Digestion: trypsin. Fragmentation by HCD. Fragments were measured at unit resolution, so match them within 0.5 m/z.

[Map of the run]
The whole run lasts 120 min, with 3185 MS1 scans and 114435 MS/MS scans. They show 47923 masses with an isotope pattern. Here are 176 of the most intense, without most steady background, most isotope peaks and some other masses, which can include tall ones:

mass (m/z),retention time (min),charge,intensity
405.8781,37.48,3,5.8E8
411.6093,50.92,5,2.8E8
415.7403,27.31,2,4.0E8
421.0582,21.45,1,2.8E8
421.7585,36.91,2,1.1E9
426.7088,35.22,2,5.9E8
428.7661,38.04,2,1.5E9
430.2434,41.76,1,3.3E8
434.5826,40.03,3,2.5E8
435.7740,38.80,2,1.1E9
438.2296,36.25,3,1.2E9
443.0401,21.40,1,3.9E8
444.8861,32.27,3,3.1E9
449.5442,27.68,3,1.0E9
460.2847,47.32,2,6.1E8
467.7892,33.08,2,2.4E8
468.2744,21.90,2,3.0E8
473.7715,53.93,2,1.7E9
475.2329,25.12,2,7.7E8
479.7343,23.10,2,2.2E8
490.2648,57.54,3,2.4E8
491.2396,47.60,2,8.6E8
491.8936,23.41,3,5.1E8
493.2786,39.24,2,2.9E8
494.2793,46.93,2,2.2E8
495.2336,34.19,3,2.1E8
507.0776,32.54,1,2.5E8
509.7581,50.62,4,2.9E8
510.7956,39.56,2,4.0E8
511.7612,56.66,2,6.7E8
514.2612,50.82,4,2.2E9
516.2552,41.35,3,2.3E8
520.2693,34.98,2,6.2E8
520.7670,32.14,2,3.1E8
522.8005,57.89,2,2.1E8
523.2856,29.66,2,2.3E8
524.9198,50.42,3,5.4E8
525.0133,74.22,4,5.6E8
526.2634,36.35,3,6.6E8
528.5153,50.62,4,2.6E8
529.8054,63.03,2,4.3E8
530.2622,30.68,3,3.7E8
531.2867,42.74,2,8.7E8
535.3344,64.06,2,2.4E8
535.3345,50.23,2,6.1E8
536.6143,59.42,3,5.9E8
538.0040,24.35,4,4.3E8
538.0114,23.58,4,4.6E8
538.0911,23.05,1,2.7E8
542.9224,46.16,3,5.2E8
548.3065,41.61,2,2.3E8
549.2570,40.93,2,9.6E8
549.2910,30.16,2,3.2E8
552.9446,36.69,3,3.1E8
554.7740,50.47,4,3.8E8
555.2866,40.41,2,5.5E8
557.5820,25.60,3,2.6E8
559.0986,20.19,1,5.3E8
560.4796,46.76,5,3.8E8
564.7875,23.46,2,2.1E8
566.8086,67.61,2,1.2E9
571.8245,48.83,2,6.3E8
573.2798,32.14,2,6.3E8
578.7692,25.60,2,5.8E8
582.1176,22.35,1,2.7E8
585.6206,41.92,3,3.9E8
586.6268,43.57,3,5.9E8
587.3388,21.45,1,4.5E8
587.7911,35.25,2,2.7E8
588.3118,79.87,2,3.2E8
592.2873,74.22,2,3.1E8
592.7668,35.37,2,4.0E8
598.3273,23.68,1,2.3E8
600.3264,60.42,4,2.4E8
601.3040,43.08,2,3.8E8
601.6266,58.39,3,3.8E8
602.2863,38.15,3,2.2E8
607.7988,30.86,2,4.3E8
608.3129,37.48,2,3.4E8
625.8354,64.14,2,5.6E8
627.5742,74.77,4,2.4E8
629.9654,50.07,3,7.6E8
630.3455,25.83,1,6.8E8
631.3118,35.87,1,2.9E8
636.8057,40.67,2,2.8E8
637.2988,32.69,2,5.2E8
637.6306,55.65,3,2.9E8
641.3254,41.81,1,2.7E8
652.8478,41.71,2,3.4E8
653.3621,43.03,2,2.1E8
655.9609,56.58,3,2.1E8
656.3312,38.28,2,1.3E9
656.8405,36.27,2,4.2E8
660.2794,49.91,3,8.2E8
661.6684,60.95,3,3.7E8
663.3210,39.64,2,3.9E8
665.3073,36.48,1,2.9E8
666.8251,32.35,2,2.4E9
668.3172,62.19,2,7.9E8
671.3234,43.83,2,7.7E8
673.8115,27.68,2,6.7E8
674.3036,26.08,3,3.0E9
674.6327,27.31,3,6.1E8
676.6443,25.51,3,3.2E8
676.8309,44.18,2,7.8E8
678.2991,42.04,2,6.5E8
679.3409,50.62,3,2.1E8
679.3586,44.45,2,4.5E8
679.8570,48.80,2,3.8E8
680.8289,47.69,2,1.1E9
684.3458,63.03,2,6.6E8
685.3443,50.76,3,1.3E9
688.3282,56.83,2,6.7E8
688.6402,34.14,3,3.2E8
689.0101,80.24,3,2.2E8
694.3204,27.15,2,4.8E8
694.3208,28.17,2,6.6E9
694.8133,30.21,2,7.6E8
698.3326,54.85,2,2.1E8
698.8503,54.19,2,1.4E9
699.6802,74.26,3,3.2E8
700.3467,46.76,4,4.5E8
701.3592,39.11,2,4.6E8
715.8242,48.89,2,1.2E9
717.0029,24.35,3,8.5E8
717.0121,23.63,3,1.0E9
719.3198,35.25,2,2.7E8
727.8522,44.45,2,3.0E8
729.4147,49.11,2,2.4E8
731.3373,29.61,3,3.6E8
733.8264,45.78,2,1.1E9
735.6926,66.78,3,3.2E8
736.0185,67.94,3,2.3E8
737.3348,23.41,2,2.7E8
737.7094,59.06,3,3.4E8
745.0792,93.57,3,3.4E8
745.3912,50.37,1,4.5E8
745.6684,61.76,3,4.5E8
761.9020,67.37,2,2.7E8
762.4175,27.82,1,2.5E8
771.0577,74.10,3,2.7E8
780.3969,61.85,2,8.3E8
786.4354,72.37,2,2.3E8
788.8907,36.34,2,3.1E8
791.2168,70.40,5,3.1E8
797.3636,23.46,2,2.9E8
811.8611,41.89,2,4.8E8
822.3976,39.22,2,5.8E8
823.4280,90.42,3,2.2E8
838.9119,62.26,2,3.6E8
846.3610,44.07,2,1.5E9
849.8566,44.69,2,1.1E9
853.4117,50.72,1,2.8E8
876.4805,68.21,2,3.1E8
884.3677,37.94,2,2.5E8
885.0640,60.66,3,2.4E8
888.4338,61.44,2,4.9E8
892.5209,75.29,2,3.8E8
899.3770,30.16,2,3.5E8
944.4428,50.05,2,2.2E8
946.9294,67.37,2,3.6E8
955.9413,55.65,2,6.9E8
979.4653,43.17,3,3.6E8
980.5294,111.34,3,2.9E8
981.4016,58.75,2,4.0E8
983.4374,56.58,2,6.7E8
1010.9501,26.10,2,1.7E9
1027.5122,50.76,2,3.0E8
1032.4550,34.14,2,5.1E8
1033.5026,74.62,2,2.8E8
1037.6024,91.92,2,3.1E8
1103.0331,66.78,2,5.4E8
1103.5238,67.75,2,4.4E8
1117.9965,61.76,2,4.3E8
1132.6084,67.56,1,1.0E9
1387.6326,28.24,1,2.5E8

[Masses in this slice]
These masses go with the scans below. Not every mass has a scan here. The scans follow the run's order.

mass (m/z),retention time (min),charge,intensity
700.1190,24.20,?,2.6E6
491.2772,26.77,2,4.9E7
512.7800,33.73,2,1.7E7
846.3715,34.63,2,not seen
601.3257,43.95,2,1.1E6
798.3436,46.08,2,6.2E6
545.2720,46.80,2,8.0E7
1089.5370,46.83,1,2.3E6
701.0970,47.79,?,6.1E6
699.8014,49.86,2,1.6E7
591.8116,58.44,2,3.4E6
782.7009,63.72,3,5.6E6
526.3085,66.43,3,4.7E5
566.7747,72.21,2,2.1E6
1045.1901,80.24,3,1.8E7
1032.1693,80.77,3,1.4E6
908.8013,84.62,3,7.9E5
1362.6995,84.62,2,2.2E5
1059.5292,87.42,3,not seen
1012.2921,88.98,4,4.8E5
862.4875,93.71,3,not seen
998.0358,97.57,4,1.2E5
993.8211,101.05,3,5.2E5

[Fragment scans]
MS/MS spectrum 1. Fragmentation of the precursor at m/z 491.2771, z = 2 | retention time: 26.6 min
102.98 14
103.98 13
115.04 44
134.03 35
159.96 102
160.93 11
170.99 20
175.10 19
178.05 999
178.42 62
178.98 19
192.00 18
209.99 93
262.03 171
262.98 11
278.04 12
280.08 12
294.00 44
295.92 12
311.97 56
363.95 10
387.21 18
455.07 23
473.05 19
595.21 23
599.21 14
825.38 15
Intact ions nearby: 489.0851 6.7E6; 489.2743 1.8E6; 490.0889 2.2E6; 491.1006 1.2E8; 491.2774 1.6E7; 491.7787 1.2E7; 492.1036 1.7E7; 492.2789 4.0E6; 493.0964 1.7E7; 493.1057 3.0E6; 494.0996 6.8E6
Best hit: RPEPDVLR
Confidence: fairly high
Annotated peaks:
595.21	b5
175.10	y1
387.21	y3

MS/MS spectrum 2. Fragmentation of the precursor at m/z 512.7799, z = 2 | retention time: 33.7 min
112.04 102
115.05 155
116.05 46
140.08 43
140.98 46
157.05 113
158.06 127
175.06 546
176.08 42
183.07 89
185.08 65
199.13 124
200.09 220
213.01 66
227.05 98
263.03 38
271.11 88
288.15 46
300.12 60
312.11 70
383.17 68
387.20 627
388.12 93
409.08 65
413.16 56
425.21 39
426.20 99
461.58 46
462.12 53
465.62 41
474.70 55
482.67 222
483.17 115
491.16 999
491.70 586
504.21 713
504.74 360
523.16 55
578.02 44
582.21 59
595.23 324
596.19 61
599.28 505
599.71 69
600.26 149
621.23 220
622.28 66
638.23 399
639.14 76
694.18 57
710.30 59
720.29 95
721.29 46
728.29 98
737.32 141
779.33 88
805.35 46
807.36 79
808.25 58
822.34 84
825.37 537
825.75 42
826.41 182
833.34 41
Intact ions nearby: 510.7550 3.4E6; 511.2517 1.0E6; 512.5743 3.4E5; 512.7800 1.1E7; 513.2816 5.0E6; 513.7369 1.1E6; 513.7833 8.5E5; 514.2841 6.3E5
Compared with scan 1, this peptide measures about 43.01 Da heavier. Shared peaks include that scan's y1 and y3. Moved by the same mass: scan 1's b5 to 638.23.
Best hit: (carb)-RPEPDVLR
Confidence: fairly high
Annotated peaks:
504.21	p-H2O²⁺
387.20	y3
175.06	y1
825.37	y7
599.28	y5
638.23	b5
504.74	p-NH3²⁺
621.23	b5-NH3
200.09	b1
737.32	b6
158.06	y1-NH3
157.05	y1-H2O
426.20	b3
728.29	y6
720.29	b6-NH3
388.12	y3+i
271.11	y2-NH3
822.34	a7
807.36	y7-H2O
639.14	b5+i
622.28	b5-NH3+i
409.08	b3-NH3
300.12	y5²⁺
710.30	y6-H2O
582.21	y5-NH3
413.16	y7²⁺
523.16	b4
288.15	y2
721.29	b6-NH3+i
833.34	b7-NH3

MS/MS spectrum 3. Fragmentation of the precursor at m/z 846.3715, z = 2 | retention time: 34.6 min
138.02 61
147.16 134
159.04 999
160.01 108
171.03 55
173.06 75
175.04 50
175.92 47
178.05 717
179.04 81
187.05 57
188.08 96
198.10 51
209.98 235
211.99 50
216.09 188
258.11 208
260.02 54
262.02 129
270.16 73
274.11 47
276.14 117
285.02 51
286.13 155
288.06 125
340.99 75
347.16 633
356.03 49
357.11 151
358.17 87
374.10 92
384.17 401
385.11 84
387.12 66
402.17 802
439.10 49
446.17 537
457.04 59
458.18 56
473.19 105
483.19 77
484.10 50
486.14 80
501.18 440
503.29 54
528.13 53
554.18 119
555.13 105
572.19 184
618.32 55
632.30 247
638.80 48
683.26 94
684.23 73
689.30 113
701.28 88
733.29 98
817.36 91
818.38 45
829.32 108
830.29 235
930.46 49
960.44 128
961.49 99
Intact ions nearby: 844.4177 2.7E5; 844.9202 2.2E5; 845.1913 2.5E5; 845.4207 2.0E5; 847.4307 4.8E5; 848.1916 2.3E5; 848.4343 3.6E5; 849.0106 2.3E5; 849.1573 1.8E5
Best hit: DGEDDDDIKADITNR
Confidence: fairly high
Annotated peaks:
689.30	y6
817.36	y7
173.06	b2
618.32	y5
503.29	y4
175.04	y1
930.46	y8
274.11	a3
818.38	y7+i

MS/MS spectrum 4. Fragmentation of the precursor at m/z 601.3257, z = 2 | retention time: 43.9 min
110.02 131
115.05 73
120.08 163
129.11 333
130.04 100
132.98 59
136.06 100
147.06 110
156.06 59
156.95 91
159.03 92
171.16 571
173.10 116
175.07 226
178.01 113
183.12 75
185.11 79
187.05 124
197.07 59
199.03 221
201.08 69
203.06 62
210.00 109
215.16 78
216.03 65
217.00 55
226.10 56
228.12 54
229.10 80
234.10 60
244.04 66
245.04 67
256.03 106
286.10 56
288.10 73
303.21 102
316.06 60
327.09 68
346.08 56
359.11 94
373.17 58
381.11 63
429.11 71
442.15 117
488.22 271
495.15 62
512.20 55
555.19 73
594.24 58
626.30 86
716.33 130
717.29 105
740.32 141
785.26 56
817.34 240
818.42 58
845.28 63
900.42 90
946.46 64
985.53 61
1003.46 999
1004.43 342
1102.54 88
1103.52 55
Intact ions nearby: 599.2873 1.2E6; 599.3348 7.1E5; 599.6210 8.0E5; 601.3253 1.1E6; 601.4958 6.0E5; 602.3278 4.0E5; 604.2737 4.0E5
Best hit: VVGETLDEAIR
Confidence: high
Annotated peaks:
1003.46	y9
171.16	a2
1004.43	y9+i
488.22	y4
817.34	y7
175.07	y1
199.03	b2
716.33	y6
256.03	b3
359.11	y3
156.95	y1-H2O
1102.54	y10
288.10	y2
946.46	y8
985.53	y9-H2O
818.42	y7+i
1103.52	y10+i
228.12	a3

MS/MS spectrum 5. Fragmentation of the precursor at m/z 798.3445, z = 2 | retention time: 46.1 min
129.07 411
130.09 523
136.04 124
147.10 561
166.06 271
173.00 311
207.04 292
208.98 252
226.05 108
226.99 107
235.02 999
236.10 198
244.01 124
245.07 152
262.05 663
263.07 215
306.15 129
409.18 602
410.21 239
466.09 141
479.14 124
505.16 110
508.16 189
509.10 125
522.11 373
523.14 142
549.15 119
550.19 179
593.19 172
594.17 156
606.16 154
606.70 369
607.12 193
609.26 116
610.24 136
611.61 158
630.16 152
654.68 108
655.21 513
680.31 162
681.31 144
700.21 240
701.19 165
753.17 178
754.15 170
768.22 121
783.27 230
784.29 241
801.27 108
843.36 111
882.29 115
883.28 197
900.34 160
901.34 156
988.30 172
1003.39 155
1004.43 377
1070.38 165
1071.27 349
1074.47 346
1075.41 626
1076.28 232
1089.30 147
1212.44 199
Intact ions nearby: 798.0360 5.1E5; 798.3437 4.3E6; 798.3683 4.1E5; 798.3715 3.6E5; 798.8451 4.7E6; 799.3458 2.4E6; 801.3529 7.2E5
Best hit: (carb)-EDPHAC(cam)YATVFDK
Confidence: fairly high
Annotated peaks:
262.05	y2
409.18	y3
147.10	y1
130.09	y1-NH3
655.21	y11²⁺
129.07	y1-H2O
522.11	b4
606.70	y10²⁺
1074.47	y9
173.00	b1
508.16	y4
753.17	b6
593.19	b5
1070.38	b9-H2O
680.31	y6
1003.39	y8
245.07	y2-NH3
523.14	b4+i
136.04	imm(Y)
609.26	y5
843.36	y7

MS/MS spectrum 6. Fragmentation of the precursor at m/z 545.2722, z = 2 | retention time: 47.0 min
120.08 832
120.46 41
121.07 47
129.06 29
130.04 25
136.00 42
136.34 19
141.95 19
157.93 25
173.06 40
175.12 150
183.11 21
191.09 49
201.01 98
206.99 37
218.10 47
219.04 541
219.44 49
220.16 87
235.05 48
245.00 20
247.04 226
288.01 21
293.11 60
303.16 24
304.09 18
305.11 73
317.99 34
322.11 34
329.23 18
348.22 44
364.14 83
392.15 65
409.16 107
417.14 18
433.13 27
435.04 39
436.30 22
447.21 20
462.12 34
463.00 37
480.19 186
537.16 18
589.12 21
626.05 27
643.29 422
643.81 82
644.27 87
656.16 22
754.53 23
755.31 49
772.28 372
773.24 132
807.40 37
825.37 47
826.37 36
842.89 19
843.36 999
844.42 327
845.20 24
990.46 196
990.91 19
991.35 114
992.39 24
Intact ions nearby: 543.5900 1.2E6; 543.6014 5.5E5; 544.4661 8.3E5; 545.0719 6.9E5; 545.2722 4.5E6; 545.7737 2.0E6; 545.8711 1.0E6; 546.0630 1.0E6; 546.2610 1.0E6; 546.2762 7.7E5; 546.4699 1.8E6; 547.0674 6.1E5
Best hit: VFAEYASFR
Confidence: high
Annotated peaks:
843.36	y7
120.08	imm(F)
219.04	a2
643.29	y5
772.28	y6
844.42	y7+i
247.04	b2
990.46	y8
480.19	y4
175.12	y1
773.24	y6+i
409.16	y3
305.11	y2-NH3
392.15	y3-NH3
755.31	y6-NH3
825.37	y7-H2O
136.00	imm(Y)
322.11	y2
462.12	y4-H2O
447.21	b4

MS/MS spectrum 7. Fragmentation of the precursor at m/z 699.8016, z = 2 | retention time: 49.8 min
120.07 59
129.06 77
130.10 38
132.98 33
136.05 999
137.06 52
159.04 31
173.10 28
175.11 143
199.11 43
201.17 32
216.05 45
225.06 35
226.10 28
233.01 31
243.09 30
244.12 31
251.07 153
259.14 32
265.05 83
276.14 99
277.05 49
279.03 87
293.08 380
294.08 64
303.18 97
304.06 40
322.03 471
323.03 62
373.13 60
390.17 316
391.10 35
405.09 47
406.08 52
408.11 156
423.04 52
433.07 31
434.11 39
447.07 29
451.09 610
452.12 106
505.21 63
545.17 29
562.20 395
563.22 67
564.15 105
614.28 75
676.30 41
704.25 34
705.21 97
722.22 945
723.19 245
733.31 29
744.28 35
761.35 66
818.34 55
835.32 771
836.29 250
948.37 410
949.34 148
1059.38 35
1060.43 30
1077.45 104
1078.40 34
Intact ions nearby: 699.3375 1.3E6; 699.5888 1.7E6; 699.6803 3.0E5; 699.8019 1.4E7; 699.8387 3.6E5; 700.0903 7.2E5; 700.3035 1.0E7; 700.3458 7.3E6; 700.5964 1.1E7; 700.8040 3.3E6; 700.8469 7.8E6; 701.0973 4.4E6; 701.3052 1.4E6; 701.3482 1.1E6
Best hit: (carb)-DYELLC(cam)GDNTR
Confidence: fairly high
Annotated peaks:
136.05	imm(Y)
722.22	y6
835.32	y7
451.09	b3
322.03	b2
948.37	y8
562.20	y5
390.17	y3
836.29	y7+i
723.19	y6+i
949.34	y8+i
175.11	y1
452.12	b3+i
564.15	b4
1077.45	y9
276.14	y2
705.21	y6-NH3
563.22	y5+i
505.21	y4
373.13	y3-NH3
818.34	y7-NH3
423.04	a3
391.10	y3+i
1059.38	y9-H2O
1078.40	y9+i
704.25	y6-H2O
259.14	y2-NH3
433.07	b3-H2O
159.04	b1
545.17	y5-NH3

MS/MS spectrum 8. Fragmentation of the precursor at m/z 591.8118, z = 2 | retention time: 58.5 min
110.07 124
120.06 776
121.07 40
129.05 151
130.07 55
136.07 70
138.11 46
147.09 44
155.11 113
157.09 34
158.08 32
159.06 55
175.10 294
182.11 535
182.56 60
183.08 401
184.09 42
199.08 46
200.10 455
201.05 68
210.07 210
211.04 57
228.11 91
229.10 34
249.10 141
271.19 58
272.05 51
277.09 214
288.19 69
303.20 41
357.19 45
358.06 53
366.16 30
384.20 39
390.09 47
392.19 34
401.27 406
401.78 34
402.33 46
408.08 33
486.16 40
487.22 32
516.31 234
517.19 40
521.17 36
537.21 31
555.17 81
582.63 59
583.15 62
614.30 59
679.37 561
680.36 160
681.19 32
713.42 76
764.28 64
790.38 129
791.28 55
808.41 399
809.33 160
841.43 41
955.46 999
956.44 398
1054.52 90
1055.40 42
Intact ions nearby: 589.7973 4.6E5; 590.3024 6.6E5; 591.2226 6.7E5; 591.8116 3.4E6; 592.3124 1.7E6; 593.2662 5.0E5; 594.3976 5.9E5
Best hit: QVFEYDLIR
Confidence: high
Annotated peaks:
955.46	y7
120.06	imm(F)
679.37	y5
200.10	a2
401.27	y3
808.41	y6
956.44	y7+i
175.10	y1
516.31	y4
210.07	b2-H2O
680.36	y5+i
809.33	y6+i
790.38	y6-H2O
228.11	b2
1054.52	y8
136.07	imm(Y)
288.19	y2
764.28	b6-H2O
271.19	y2-NH3
358.06	b3-NH3
357.19	b3-H2O
1055.40	y8+i
486.16	b4-H2O
517.19	y4+i
384.20	y3-NH3
157.09	y1-H2O

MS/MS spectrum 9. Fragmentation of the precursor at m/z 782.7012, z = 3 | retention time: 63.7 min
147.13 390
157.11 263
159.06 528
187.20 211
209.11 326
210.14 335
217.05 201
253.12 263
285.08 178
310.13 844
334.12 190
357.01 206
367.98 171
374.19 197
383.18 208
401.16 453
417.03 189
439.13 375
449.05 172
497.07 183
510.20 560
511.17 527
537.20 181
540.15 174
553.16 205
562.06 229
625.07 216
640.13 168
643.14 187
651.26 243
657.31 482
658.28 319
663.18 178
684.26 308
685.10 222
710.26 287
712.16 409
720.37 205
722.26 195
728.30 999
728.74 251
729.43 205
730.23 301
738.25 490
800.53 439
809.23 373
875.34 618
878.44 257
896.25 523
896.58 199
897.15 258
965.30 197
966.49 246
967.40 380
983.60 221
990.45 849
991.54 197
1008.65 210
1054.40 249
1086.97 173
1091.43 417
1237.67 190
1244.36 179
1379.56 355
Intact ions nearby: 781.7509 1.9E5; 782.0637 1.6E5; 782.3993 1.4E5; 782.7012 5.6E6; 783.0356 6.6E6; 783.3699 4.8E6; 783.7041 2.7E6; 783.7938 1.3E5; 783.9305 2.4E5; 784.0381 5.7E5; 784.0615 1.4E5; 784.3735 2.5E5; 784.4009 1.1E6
Best hit: GTSVDDHALASSNTDFAFSLYK
Confidence: high
Annotated peaks:
728.30	y6
990.45	y8
310.13	y2
875.34	y7
510.20	y4
159.06	b2
896.25	b9
657.31	y5
1091.43	y9
712.16	b7
147.13	y1
967.40	b10
1379.56	y12
684.26	a7
730.23	y20³⁺
710.26	y6-H2O
1054.40	b11
991.54	y8+i

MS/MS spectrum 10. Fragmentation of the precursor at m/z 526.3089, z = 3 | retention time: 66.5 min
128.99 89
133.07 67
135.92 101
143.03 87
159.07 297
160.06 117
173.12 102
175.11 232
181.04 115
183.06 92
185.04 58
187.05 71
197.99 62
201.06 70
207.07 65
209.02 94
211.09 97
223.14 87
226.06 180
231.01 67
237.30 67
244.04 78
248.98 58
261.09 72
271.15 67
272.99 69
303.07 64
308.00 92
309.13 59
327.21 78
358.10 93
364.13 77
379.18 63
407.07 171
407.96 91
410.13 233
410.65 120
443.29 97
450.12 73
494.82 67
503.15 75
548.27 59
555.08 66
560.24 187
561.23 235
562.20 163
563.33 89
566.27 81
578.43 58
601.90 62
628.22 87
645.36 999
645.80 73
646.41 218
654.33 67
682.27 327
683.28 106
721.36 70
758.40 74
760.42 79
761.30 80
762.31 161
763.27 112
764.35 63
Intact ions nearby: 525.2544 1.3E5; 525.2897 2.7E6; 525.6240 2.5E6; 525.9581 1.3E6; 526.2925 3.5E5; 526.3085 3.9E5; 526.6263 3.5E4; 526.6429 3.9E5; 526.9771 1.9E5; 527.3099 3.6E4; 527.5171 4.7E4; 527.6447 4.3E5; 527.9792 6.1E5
Best hit: HAVVFQHIPLFLR
Confidence: high
Annotated peaks:
645.36	y5
682.27	b6
410.13	b7²⁺
175.11	y1
407.07	b4
181.04	a2
683.28	b6+i
209.02	b2
308.00	b3
758.40	y6
271.15	y2-NH3
548.27	y4

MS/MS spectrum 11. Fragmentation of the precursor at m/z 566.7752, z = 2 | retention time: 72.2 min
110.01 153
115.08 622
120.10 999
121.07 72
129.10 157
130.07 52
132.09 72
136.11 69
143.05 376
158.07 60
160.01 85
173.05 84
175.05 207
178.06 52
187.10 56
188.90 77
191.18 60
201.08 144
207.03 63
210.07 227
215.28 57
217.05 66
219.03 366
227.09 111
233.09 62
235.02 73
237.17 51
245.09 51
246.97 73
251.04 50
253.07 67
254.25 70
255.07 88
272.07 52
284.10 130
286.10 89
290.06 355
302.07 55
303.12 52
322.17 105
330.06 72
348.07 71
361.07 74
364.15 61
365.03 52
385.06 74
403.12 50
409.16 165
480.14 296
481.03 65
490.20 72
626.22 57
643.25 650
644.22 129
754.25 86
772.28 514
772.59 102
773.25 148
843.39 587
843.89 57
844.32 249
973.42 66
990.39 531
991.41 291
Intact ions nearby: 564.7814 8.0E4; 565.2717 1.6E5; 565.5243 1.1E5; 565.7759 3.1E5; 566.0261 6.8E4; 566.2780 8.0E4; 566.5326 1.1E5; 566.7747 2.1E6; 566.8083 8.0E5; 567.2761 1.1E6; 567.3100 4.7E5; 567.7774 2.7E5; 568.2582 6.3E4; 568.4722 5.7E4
Against scan 6, this peptide measures about 43.01 Da heavier. The peaks in common include scan 6's y1, y2, y3, y4, y5, y6, y7 and y8. Shifted by that mass: scan 6's b2 to 290.06, b4 to 490.20.
Best hit: (carb)-VFAEYASFR
Confidence: fairly high
Annotated peaks:
120.10	imm(F)
643.25	y5
115.08	a1
843.39	y7
990.39	y8
772.28	y6
143.05	b1
290.06	b2
480.14	y4
991.41	y8+i
175.05	y1
409.16	y3
644.22	y5+i
322.17	y2
754.25	y6-H2O
361.07	b3
490.20	b4
136.11	imm(Y)
973.42	y8-NH3
481.03	y4+i
158.07	y1-NH3
626.22	y5-NH3
272.07	b2-H2O

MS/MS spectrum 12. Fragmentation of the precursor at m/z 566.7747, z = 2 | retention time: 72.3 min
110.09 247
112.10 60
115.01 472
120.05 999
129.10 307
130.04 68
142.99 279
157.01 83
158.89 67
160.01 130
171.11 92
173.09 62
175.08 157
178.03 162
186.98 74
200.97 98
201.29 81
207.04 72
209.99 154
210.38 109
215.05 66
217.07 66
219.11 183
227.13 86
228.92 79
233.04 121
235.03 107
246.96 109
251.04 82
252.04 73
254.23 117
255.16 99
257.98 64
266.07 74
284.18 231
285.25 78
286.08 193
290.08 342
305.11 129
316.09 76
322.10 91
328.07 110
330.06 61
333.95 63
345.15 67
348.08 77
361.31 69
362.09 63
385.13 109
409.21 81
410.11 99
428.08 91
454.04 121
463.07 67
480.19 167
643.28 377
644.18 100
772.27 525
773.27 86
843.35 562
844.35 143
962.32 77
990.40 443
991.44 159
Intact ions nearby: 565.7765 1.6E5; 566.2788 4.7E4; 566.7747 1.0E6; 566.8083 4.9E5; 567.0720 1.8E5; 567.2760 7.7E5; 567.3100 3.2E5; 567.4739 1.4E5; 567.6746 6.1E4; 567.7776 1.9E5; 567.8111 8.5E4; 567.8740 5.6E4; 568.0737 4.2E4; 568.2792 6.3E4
The same precursor as scan 11 and at about the same time. Recurring here: scan 11's y1, y2, y3, y4, y5, y6, y7 and y8.
Best hit: (carb)-VFAEYASFR
Confidence: fairly high
Annotated peaks:
120.05	imm(F)
843.35	y7
772.27	y6
115.01	a1
990.40	y8
643.28	y5
290.08	b2
142.99	b1
480.19	y4
991.44	y8+i
175.08	y1
844.35	y7+i
305.11	y2-NH3
644.18	y5+i
322.10	y2
773.27	y6+i
157.01	y1-H2O
409.21	y3
361.31	b3
463.07	y4-NH3

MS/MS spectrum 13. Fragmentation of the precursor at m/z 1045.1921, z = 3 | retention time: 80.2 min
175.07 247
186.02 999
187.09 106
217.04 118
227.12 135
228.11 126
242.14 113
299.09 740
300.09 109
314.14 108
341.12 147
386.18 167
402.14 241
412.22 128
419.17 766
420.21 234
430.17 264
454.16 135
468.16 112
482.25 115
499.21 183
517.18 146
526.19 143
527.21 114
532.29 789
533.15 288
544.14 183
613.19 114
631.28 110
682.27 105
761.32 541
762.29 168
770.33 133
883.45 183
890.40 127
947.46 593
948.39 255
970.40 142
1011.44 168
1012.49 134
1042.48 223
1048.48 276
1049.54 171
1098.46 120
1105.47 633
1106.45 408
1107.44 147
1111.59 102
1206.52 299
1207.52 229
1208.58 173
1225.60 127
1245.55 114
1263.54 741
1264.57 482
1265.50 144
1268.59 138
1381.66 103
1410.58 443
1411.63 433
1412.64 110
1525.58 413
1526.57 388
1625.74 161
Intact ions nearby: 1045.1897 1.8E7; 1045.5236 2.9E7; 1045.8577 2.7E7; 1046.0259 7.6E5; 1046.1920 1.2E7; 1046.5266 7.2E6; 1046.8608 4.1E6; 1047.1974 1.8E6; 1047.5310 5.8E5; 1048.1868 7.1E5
Best hit: ANLLSPFGKNPELQVDFGTGTGEGGDIPFR
Confidence: high
Annotated peaks:
186.02	b2
532.29	y4
419.17	y3
1263.54	y13
299.09	b3
1105.47	y11
947.46	y9
761.32	y7
1264.57	y13+i
1410.58	y14
1411.63	y14+i
1525.58	y15
1106.45	y11+i
1526.57	y15+i
1206.52	y12
533.15	y4+i
1048.48	y10
948.39	y9+i
175.07	y1
402.14	y3-NH3
420.21	y3+i
1207.52	y12+i
1042.48	b10
499.21	b5
1049.54	y10+i
762.29	y7+i
1268.59	b12
412.22	b4
890.40	y8
482.25	b5-NH3
1245.55	y13-H2O
1381.66	b13
1111.59	a11

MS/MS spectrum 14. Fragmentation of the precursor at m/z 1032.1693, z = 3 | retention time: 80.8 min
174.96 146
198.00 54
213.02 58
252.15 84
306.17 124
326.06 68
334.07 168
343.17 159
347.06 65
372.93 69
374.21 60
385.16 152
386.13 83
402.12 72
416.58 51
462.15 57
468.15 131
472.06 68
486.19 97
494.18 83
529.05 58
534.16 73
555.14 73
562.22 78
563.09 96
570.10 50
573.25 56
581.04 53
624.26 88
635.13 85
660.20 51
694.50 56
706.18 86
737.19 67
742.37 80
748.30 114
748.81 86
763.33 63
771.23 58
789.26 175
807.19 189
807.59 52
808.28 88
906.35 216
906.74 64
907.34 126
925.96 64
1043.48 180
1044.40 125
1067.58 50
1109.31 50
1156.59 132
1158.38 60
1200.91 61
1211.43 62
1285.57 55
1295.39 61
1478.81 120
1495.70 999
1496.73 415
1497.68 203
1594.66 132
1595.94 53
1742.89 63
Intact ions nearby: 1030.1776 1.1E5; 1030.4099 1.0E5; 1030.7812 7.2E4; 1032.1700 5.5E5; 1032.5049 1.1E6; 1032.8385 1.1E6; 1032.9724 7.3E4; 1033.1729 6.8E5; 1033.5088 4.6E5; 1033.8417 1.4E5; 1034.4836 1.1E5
Best hit: FWC(cam)SLPTADTSSFVPLELHVTAASSGASR
Confidence: high
Annotated peaks:
1495.70	y15
1496.73	y15+i
906.35	y10
807.19	y9
1043.48	y11
334.07	b2
174.96	y1
1156.59	y12
1594.66	y16
1044.40	y11+i
306.17	a2
748.30	y15²⁺
563.09	b4-H2O
706.18	y8
635.13	y7
494.18	b3
1200.91	y24²⁺
1285.57	y13
581.04	b4

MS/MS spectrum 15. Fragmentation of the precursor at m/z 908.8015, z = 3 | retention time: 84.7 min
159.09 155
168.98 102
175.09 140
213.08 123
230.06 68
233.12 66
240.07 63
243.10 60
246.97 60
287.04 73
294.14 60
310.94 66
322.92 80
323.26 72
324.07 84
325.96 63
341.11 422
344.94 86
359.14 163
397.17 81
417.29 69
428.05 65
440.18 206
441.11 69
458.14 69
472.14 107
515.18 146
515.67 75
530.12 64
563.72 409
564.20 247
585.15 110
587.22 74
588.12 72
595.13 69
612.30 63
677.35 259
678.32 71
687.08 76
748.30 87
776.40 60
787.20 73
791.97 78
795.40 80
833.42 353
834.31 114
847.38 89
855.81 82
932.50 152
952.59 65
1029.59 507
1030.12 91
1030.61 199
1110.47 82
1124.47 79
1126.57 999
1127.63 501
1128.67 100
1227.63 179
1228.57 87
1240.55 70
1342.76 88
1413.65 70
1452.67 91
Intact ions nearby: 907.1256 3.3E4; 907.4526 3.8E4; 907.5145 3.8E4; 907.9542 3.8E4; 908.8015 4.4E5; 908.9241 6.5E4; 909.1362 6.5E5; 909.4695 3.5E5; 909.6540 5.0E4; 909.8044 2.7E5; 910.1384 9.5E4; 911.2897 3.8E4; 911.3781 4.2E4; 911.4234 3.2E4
Best hit: ETQVFYSITGQGADTPPVGVFIIER
Confidence: high
Annotated peaks:
1126.57	y10 or b10
1029.59	y9
341.11	b3-H2O
563.72	y10²⁺ or b10²⁺
833.42	y7
677.35	y5
440.18	b4-H2O
1227.63	y11
359.14	b3
932.50	y8
515.18	y9²⁺
175.09	y1
213.08	b2-H2O
834.31	y7+i
1342.76	y12
1228.57	y11+i
587.22	b5-H2O
287.04	y2-NH3
678.32	y5+i
1413.65	y13
458.14	b4
776.40	y6

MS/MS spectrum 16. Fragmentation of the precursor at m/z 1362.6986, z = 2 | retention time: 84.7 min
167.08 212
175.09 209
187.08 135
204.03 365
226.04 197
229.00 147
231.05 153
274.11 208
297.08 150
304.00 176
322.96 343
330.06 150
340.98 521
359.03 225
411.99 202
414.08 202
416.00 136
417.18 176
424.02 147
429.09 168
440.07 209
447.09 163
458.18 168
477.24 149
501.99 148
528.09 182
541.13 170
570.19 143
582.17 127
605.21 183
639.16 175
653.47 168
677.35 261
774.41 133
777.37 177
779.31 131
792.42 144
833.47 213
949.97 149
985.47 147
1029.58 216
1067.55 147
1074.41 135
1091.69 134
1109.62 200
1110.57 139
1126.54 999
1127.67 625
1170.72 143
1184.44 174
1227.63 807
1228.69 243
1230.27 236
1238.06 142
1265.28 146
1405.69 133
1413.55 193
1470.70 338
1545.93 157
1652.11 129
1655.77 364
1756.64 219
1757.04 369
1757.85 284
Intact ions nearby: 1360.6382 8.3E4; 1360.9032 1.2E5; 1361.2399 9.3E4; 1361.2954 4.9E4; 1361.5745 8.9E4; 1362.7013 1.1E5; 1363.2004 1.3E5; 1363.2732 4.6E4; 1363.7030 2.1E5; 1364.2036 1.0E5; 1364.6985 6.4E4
The same neutral mass as scan 15, at another charge and at about the same time. Shared peaks include scan 15's b3, b4, y1, y5, y7, y9 and y11.
Best hit: ETQVFYSITGQGADTPPVGVFIIER
Confidence: high
Annotated peaks:
1126.54	y10 or b10
1227.63	y11
340.98	b3-H2O
1757.04	y17
1655.77	y16
1470.70	y14
1757.85	y17+i
677.35	y5
1228.69	y11+i
359.03	b3
1029.58	y9
833.47	y7
440.07	b4-H2O
175.09	y1
1109.62	y10-NH3
605.21	b5
304.00	y2
417.18	y3
458.18	b4
231.05	b2
1110.57	y10-NH3+i

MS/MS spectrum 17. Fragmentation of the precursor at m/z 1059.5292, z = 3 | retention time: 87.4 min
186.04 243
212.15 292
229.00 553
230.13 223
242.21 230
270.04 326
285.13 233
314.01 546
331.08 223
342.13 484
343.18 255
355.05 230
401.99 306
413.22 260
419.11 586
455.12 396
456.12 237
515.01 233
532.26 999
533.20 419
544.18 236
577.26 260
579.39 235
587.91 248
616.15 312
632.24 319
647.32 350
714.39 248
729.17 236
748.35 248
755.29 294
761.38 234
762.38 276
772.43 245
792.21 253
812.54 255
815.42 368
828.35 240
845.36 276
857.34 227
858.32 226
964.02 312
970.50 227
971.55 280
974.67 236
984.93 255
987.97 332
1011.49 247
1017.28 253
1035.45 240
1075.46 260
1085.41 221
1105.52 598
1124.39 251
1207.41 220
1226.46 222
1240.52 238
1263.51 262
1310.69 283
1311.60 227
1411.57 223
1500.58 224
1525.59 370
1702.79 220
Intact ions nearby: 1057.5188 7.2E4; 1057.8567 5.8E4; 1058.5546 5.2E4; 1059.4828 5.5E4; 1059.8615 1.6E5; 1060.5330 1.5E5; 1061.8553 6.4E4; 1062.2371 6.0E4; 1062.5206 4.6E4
Best hit: (carb)-ANLLSPFGKNPELQVDFGTGTGEGGDIPFR
Confidence: low
Annotated peaks:
532.26	y4
1105.52	y11
419.11	y3
229.00	b2
314.01	a3
342.13	b3
533.20	y4+i
455.12	b4
1525.59	y15
815.42	a8
647.32	y5
632.24	y13²⁺
971.55	b9
1263.51	y13
761.38	y7
1085.41	b10

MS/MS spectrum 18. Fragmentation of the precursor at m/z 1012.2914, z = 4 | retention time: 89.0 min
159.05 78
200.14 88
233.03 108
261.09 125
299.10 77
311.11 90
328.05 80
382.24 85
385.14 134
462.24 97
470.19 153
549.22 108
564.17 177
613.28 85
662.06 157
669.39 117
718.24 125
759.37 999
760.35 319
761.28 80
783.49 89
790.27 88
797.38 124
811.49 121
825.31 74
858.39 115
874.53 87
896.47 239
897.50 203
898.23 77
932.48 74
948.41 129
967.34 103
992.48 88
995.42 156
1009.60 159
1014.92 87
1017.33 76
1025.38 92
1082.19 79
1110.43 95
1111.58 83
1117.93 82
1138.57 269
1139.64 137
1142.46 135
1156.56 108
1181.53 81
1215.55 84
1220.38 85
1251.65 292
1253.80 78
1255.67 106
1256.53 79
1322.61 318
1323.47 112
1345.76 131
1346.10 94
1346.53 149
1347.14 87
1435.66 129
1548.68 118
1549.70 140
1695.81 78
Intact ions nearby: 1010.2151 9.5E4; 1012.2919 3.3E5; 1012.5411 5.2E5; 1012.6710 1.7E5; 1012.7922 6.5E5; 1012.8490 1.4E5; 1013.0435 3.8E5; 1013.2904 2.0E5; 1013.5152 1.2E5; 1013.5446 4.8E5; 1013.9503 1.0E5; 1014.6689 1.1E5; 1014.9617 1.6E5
Best hit: IKEVQAQVLELPYAGEELSM(cam)LVLLPDDHVPLSSVEK
Confidence: low
Close rivals: IKEVQAQVLELPYAGEE(cam)LSMLVLLPDDHVPLSSVEK [very low]
The doubt is over which residue is modified.
Annotated peaks, taking the likeliest candidate:
759.37	y7
760.35	y7+i
1322.61	y12
1251.65	b11
1138.57	b10
896.47	b8
1009.60	b9 or y18-H2O²⁺
995.42	y9
470.19	b4
1549.70	y14+i
1435.66	y13
718.24	y13²⁺
797.38	b7
1548.68	y14
669.39	b6
858.39	y8
1323.47	y12+i
549.22	y5
462.24	y4
1110.43	y10
992.48	b9-NH3
613.28	y11²⁺
1111.58	y10+i
932.48	y25³⁺

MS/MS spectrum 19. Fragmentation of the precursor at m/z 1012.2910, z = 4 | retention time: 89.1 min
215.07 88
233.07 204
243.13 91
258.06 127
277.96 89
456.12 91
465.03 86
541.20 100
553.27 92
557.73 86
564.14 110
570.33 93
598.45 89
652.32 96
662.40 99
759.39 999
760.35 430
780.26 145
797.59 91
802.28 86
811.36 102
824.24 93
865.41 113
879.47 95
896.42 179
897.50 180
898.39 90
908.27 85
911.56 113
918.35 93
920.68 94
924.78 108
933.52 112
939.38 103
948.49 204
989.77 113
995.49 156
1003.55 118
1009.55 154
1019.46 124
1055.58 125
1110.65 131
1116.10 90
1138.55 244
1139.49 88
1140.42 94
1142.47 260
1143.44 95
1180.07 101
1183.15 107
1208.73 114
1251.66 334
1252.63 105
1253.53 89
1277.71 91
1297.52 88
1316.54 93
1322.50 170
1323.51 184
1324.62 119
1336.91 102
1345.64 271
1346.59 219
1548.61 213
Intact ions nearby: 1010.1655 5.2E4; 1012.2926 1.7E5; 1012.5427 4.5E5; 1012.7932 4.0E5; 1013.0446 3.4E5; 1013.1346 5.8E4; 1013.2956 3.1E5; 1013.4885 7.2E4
Best hit: unassigned

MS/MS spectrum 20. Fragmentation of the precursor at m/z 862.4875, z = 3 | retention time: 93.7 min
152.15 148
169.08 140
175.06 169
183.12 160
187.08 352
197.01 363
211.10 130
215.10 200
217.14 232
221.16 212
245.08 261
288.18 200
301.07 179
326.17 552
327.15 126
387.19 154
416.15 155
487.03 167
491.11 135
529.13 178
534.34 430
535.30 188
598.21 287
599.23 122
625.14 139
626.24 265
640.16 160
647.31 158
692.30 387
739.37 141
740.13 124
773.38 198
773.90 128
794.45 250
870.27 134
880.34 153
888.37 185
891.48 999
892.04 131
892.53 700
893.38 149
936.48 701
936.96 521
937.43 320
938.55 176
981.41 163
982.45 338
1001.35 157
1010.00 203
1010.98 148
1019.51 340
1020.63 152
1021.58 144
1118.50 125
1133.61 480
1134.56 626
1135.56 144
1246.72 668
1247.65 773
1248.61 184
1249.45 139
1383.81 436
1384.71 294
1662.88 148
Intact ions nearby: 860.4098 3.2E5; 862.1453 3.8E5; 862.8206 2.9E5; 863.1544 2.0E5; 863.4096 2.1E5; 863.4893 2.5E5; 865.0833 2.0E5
Best hit: PVRLTFPLDYHLNQPFLFVLR
Confidence: high
Annotated peaks:
891.48	y7
936.48	y15²⁺
1246.72	y10
1133.61	y9
1383.81	y11
534.34	y4
692.30	y11²⁺
197.01	b2
1019.51	y8
1384.71	y11+i
598.21	b15³⁺
794.45	y6
1010.00	y16²⁺
288.18	y2
535.30	y4+i
175.06	y1
647.31	y5
387.19	y3
1020.63	y8+i
169.08	a2
773.90	y12²⁺

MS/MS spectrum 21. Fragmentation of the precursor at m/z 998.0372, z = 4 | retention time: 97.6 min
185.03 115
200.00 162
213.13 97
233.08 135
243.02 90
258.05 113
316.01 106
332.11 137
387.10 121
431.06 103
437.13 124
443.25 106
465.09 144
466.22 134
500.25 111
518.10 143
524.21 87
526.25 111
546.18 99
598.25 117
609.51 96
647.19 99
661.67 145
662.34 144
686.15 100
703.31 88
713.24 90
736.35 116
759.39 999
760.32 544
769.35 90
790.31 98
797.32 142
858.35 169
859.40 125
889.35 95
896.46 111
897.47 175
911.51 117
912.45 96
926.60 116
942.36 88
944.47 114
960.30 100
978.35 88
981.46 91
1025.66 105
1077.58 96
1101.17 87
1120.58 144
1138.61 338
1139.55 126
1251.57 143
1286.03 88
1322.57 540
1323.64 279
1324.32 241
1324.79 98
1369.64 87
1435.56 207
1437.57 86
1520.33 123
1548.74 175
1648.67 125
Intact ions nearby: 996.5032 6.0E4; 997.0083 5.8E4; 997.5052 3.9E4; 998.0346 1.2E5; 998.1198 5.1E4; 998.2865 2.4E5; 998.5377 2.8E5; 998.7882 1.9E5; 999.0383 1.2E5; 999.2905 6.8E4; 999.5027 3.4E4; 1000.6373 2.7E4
Best hit: IKEVQAQVLELPYAGEELSMLVLLPDDHVPLSSVEK
Confidence: fairly high
Annotated peaks:
759.39	y7
760.32	y7+i
1322.57	y12
1138.61	b10
1323.64	y12+i
1435.56	y13
1548.74	y14
858.35	y8
662.34	y6
1120.58	b10-H2O
1251.57	b11
797.32	b7
1139.55	b10+i
598.25	b5
258.05	y2-H2O
896.46	b8
769.35	a7
1369.64	y25²⁺

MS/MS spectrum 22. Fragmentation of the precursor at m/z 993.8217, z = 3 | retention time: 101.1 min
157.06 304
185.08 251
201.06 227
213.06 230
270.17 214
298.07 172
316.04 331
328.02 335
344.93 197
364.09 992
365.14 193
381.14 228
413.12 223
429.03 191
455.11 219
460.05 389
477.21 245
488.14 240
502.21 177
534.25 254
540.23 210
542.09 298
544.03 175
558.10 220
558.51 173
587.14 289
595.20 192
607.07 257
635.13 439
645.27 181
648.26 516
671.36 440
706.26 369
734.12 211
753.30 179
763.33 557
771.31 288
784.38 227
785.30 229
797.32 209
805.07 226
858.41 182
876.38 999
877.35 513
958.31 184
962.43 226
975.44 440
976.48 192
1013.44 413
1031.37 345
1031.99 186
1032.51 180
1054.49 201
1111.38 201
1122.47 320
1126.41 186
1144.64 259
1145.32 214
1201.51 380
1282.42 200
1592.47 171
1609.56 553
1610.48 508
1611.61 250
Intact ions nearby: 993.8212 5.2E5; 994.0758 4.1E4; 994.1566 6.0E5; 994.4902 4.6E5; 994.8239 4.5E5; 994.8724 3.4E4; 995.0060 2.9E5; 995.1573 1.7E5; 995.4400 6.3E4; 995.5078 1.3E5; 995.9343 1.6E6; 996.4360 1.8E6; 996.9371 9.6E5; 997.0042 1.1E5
Best hit: LADSSPFALELLIPDDC(cam)FVLDNGLC(cam)GK
Confidence: high
Annotated peaks:
876.38	y8
364.09	y3
763.33	y7
1609.56	y14
648.26	y6
877.35	y8+i
1610.48	y14+i
975.44	y9
1013.44	b10-H2O
1031.37	b10
1122.47	y10
157.06	a2
771.31	b8-H2O
1144.64	b11
534.25	y5
185.08	b2
477.21	y4
488.14	y9²⁺
1282.42	y11
365.14	y3+i
976.48	y9+i
858.41	y8-H2O

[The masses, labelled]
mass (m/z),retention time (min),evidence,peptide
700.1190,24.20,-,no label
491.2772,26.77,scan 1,RPEPDVLR
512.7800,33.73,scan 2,(carb)-RPEPDVLR
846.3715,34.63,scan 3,DGEDDDDIKADITNR
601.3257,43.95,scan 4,VVGETLDEAIR
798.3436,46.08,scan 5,(carb)-EDPHAC(cam)YATVFDK
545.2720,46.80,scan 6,VFAEYASFR
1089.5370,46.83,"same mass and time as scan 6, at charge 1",VFAEYASFR
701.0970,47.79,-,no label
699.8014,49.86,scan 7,(carb)-DYELLC(cam)GDNTR
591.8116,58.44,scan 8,QVFEYDLIR
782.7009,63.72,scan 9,GTSVDDHALASSNTDFAFSLYK
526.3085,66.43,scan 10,HAVVFQHIPLFLR
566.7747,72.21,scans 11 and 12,(carb)-VFAEYASFR
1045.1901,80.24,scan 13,ANLLSPFGKNPELQVDFGTGTGEGGDIPFR
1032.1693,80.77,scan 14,FWC(cam)SLPTADTSSFVPLELHVTAASSGASR
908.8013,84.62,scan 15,ETQVFYSITGQGADTPPVGVFIIER
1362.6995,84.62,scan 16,ETQVFYSITGQGADTPPVGVFIIER
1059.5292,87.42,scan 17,(carb)-ANLLSPFGKNPELQVDFGTGTGEGGDIPFR (only a guess)
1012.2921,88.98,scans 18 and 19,IKEVQAQVLELPYAGEELSM(cam)LVLLPDDHVPLSSVEK (uncertain)
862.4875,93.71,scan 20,PVRLTFPLDYHLNQPFLFVLR
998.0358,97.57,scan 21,IKEVQAQVLELPYAGEELSMLVLLPDDHVPLSSVEK
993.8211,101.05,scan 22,LADSSPFALELLIPDDC(cam)FVLDNGLC(cam)GK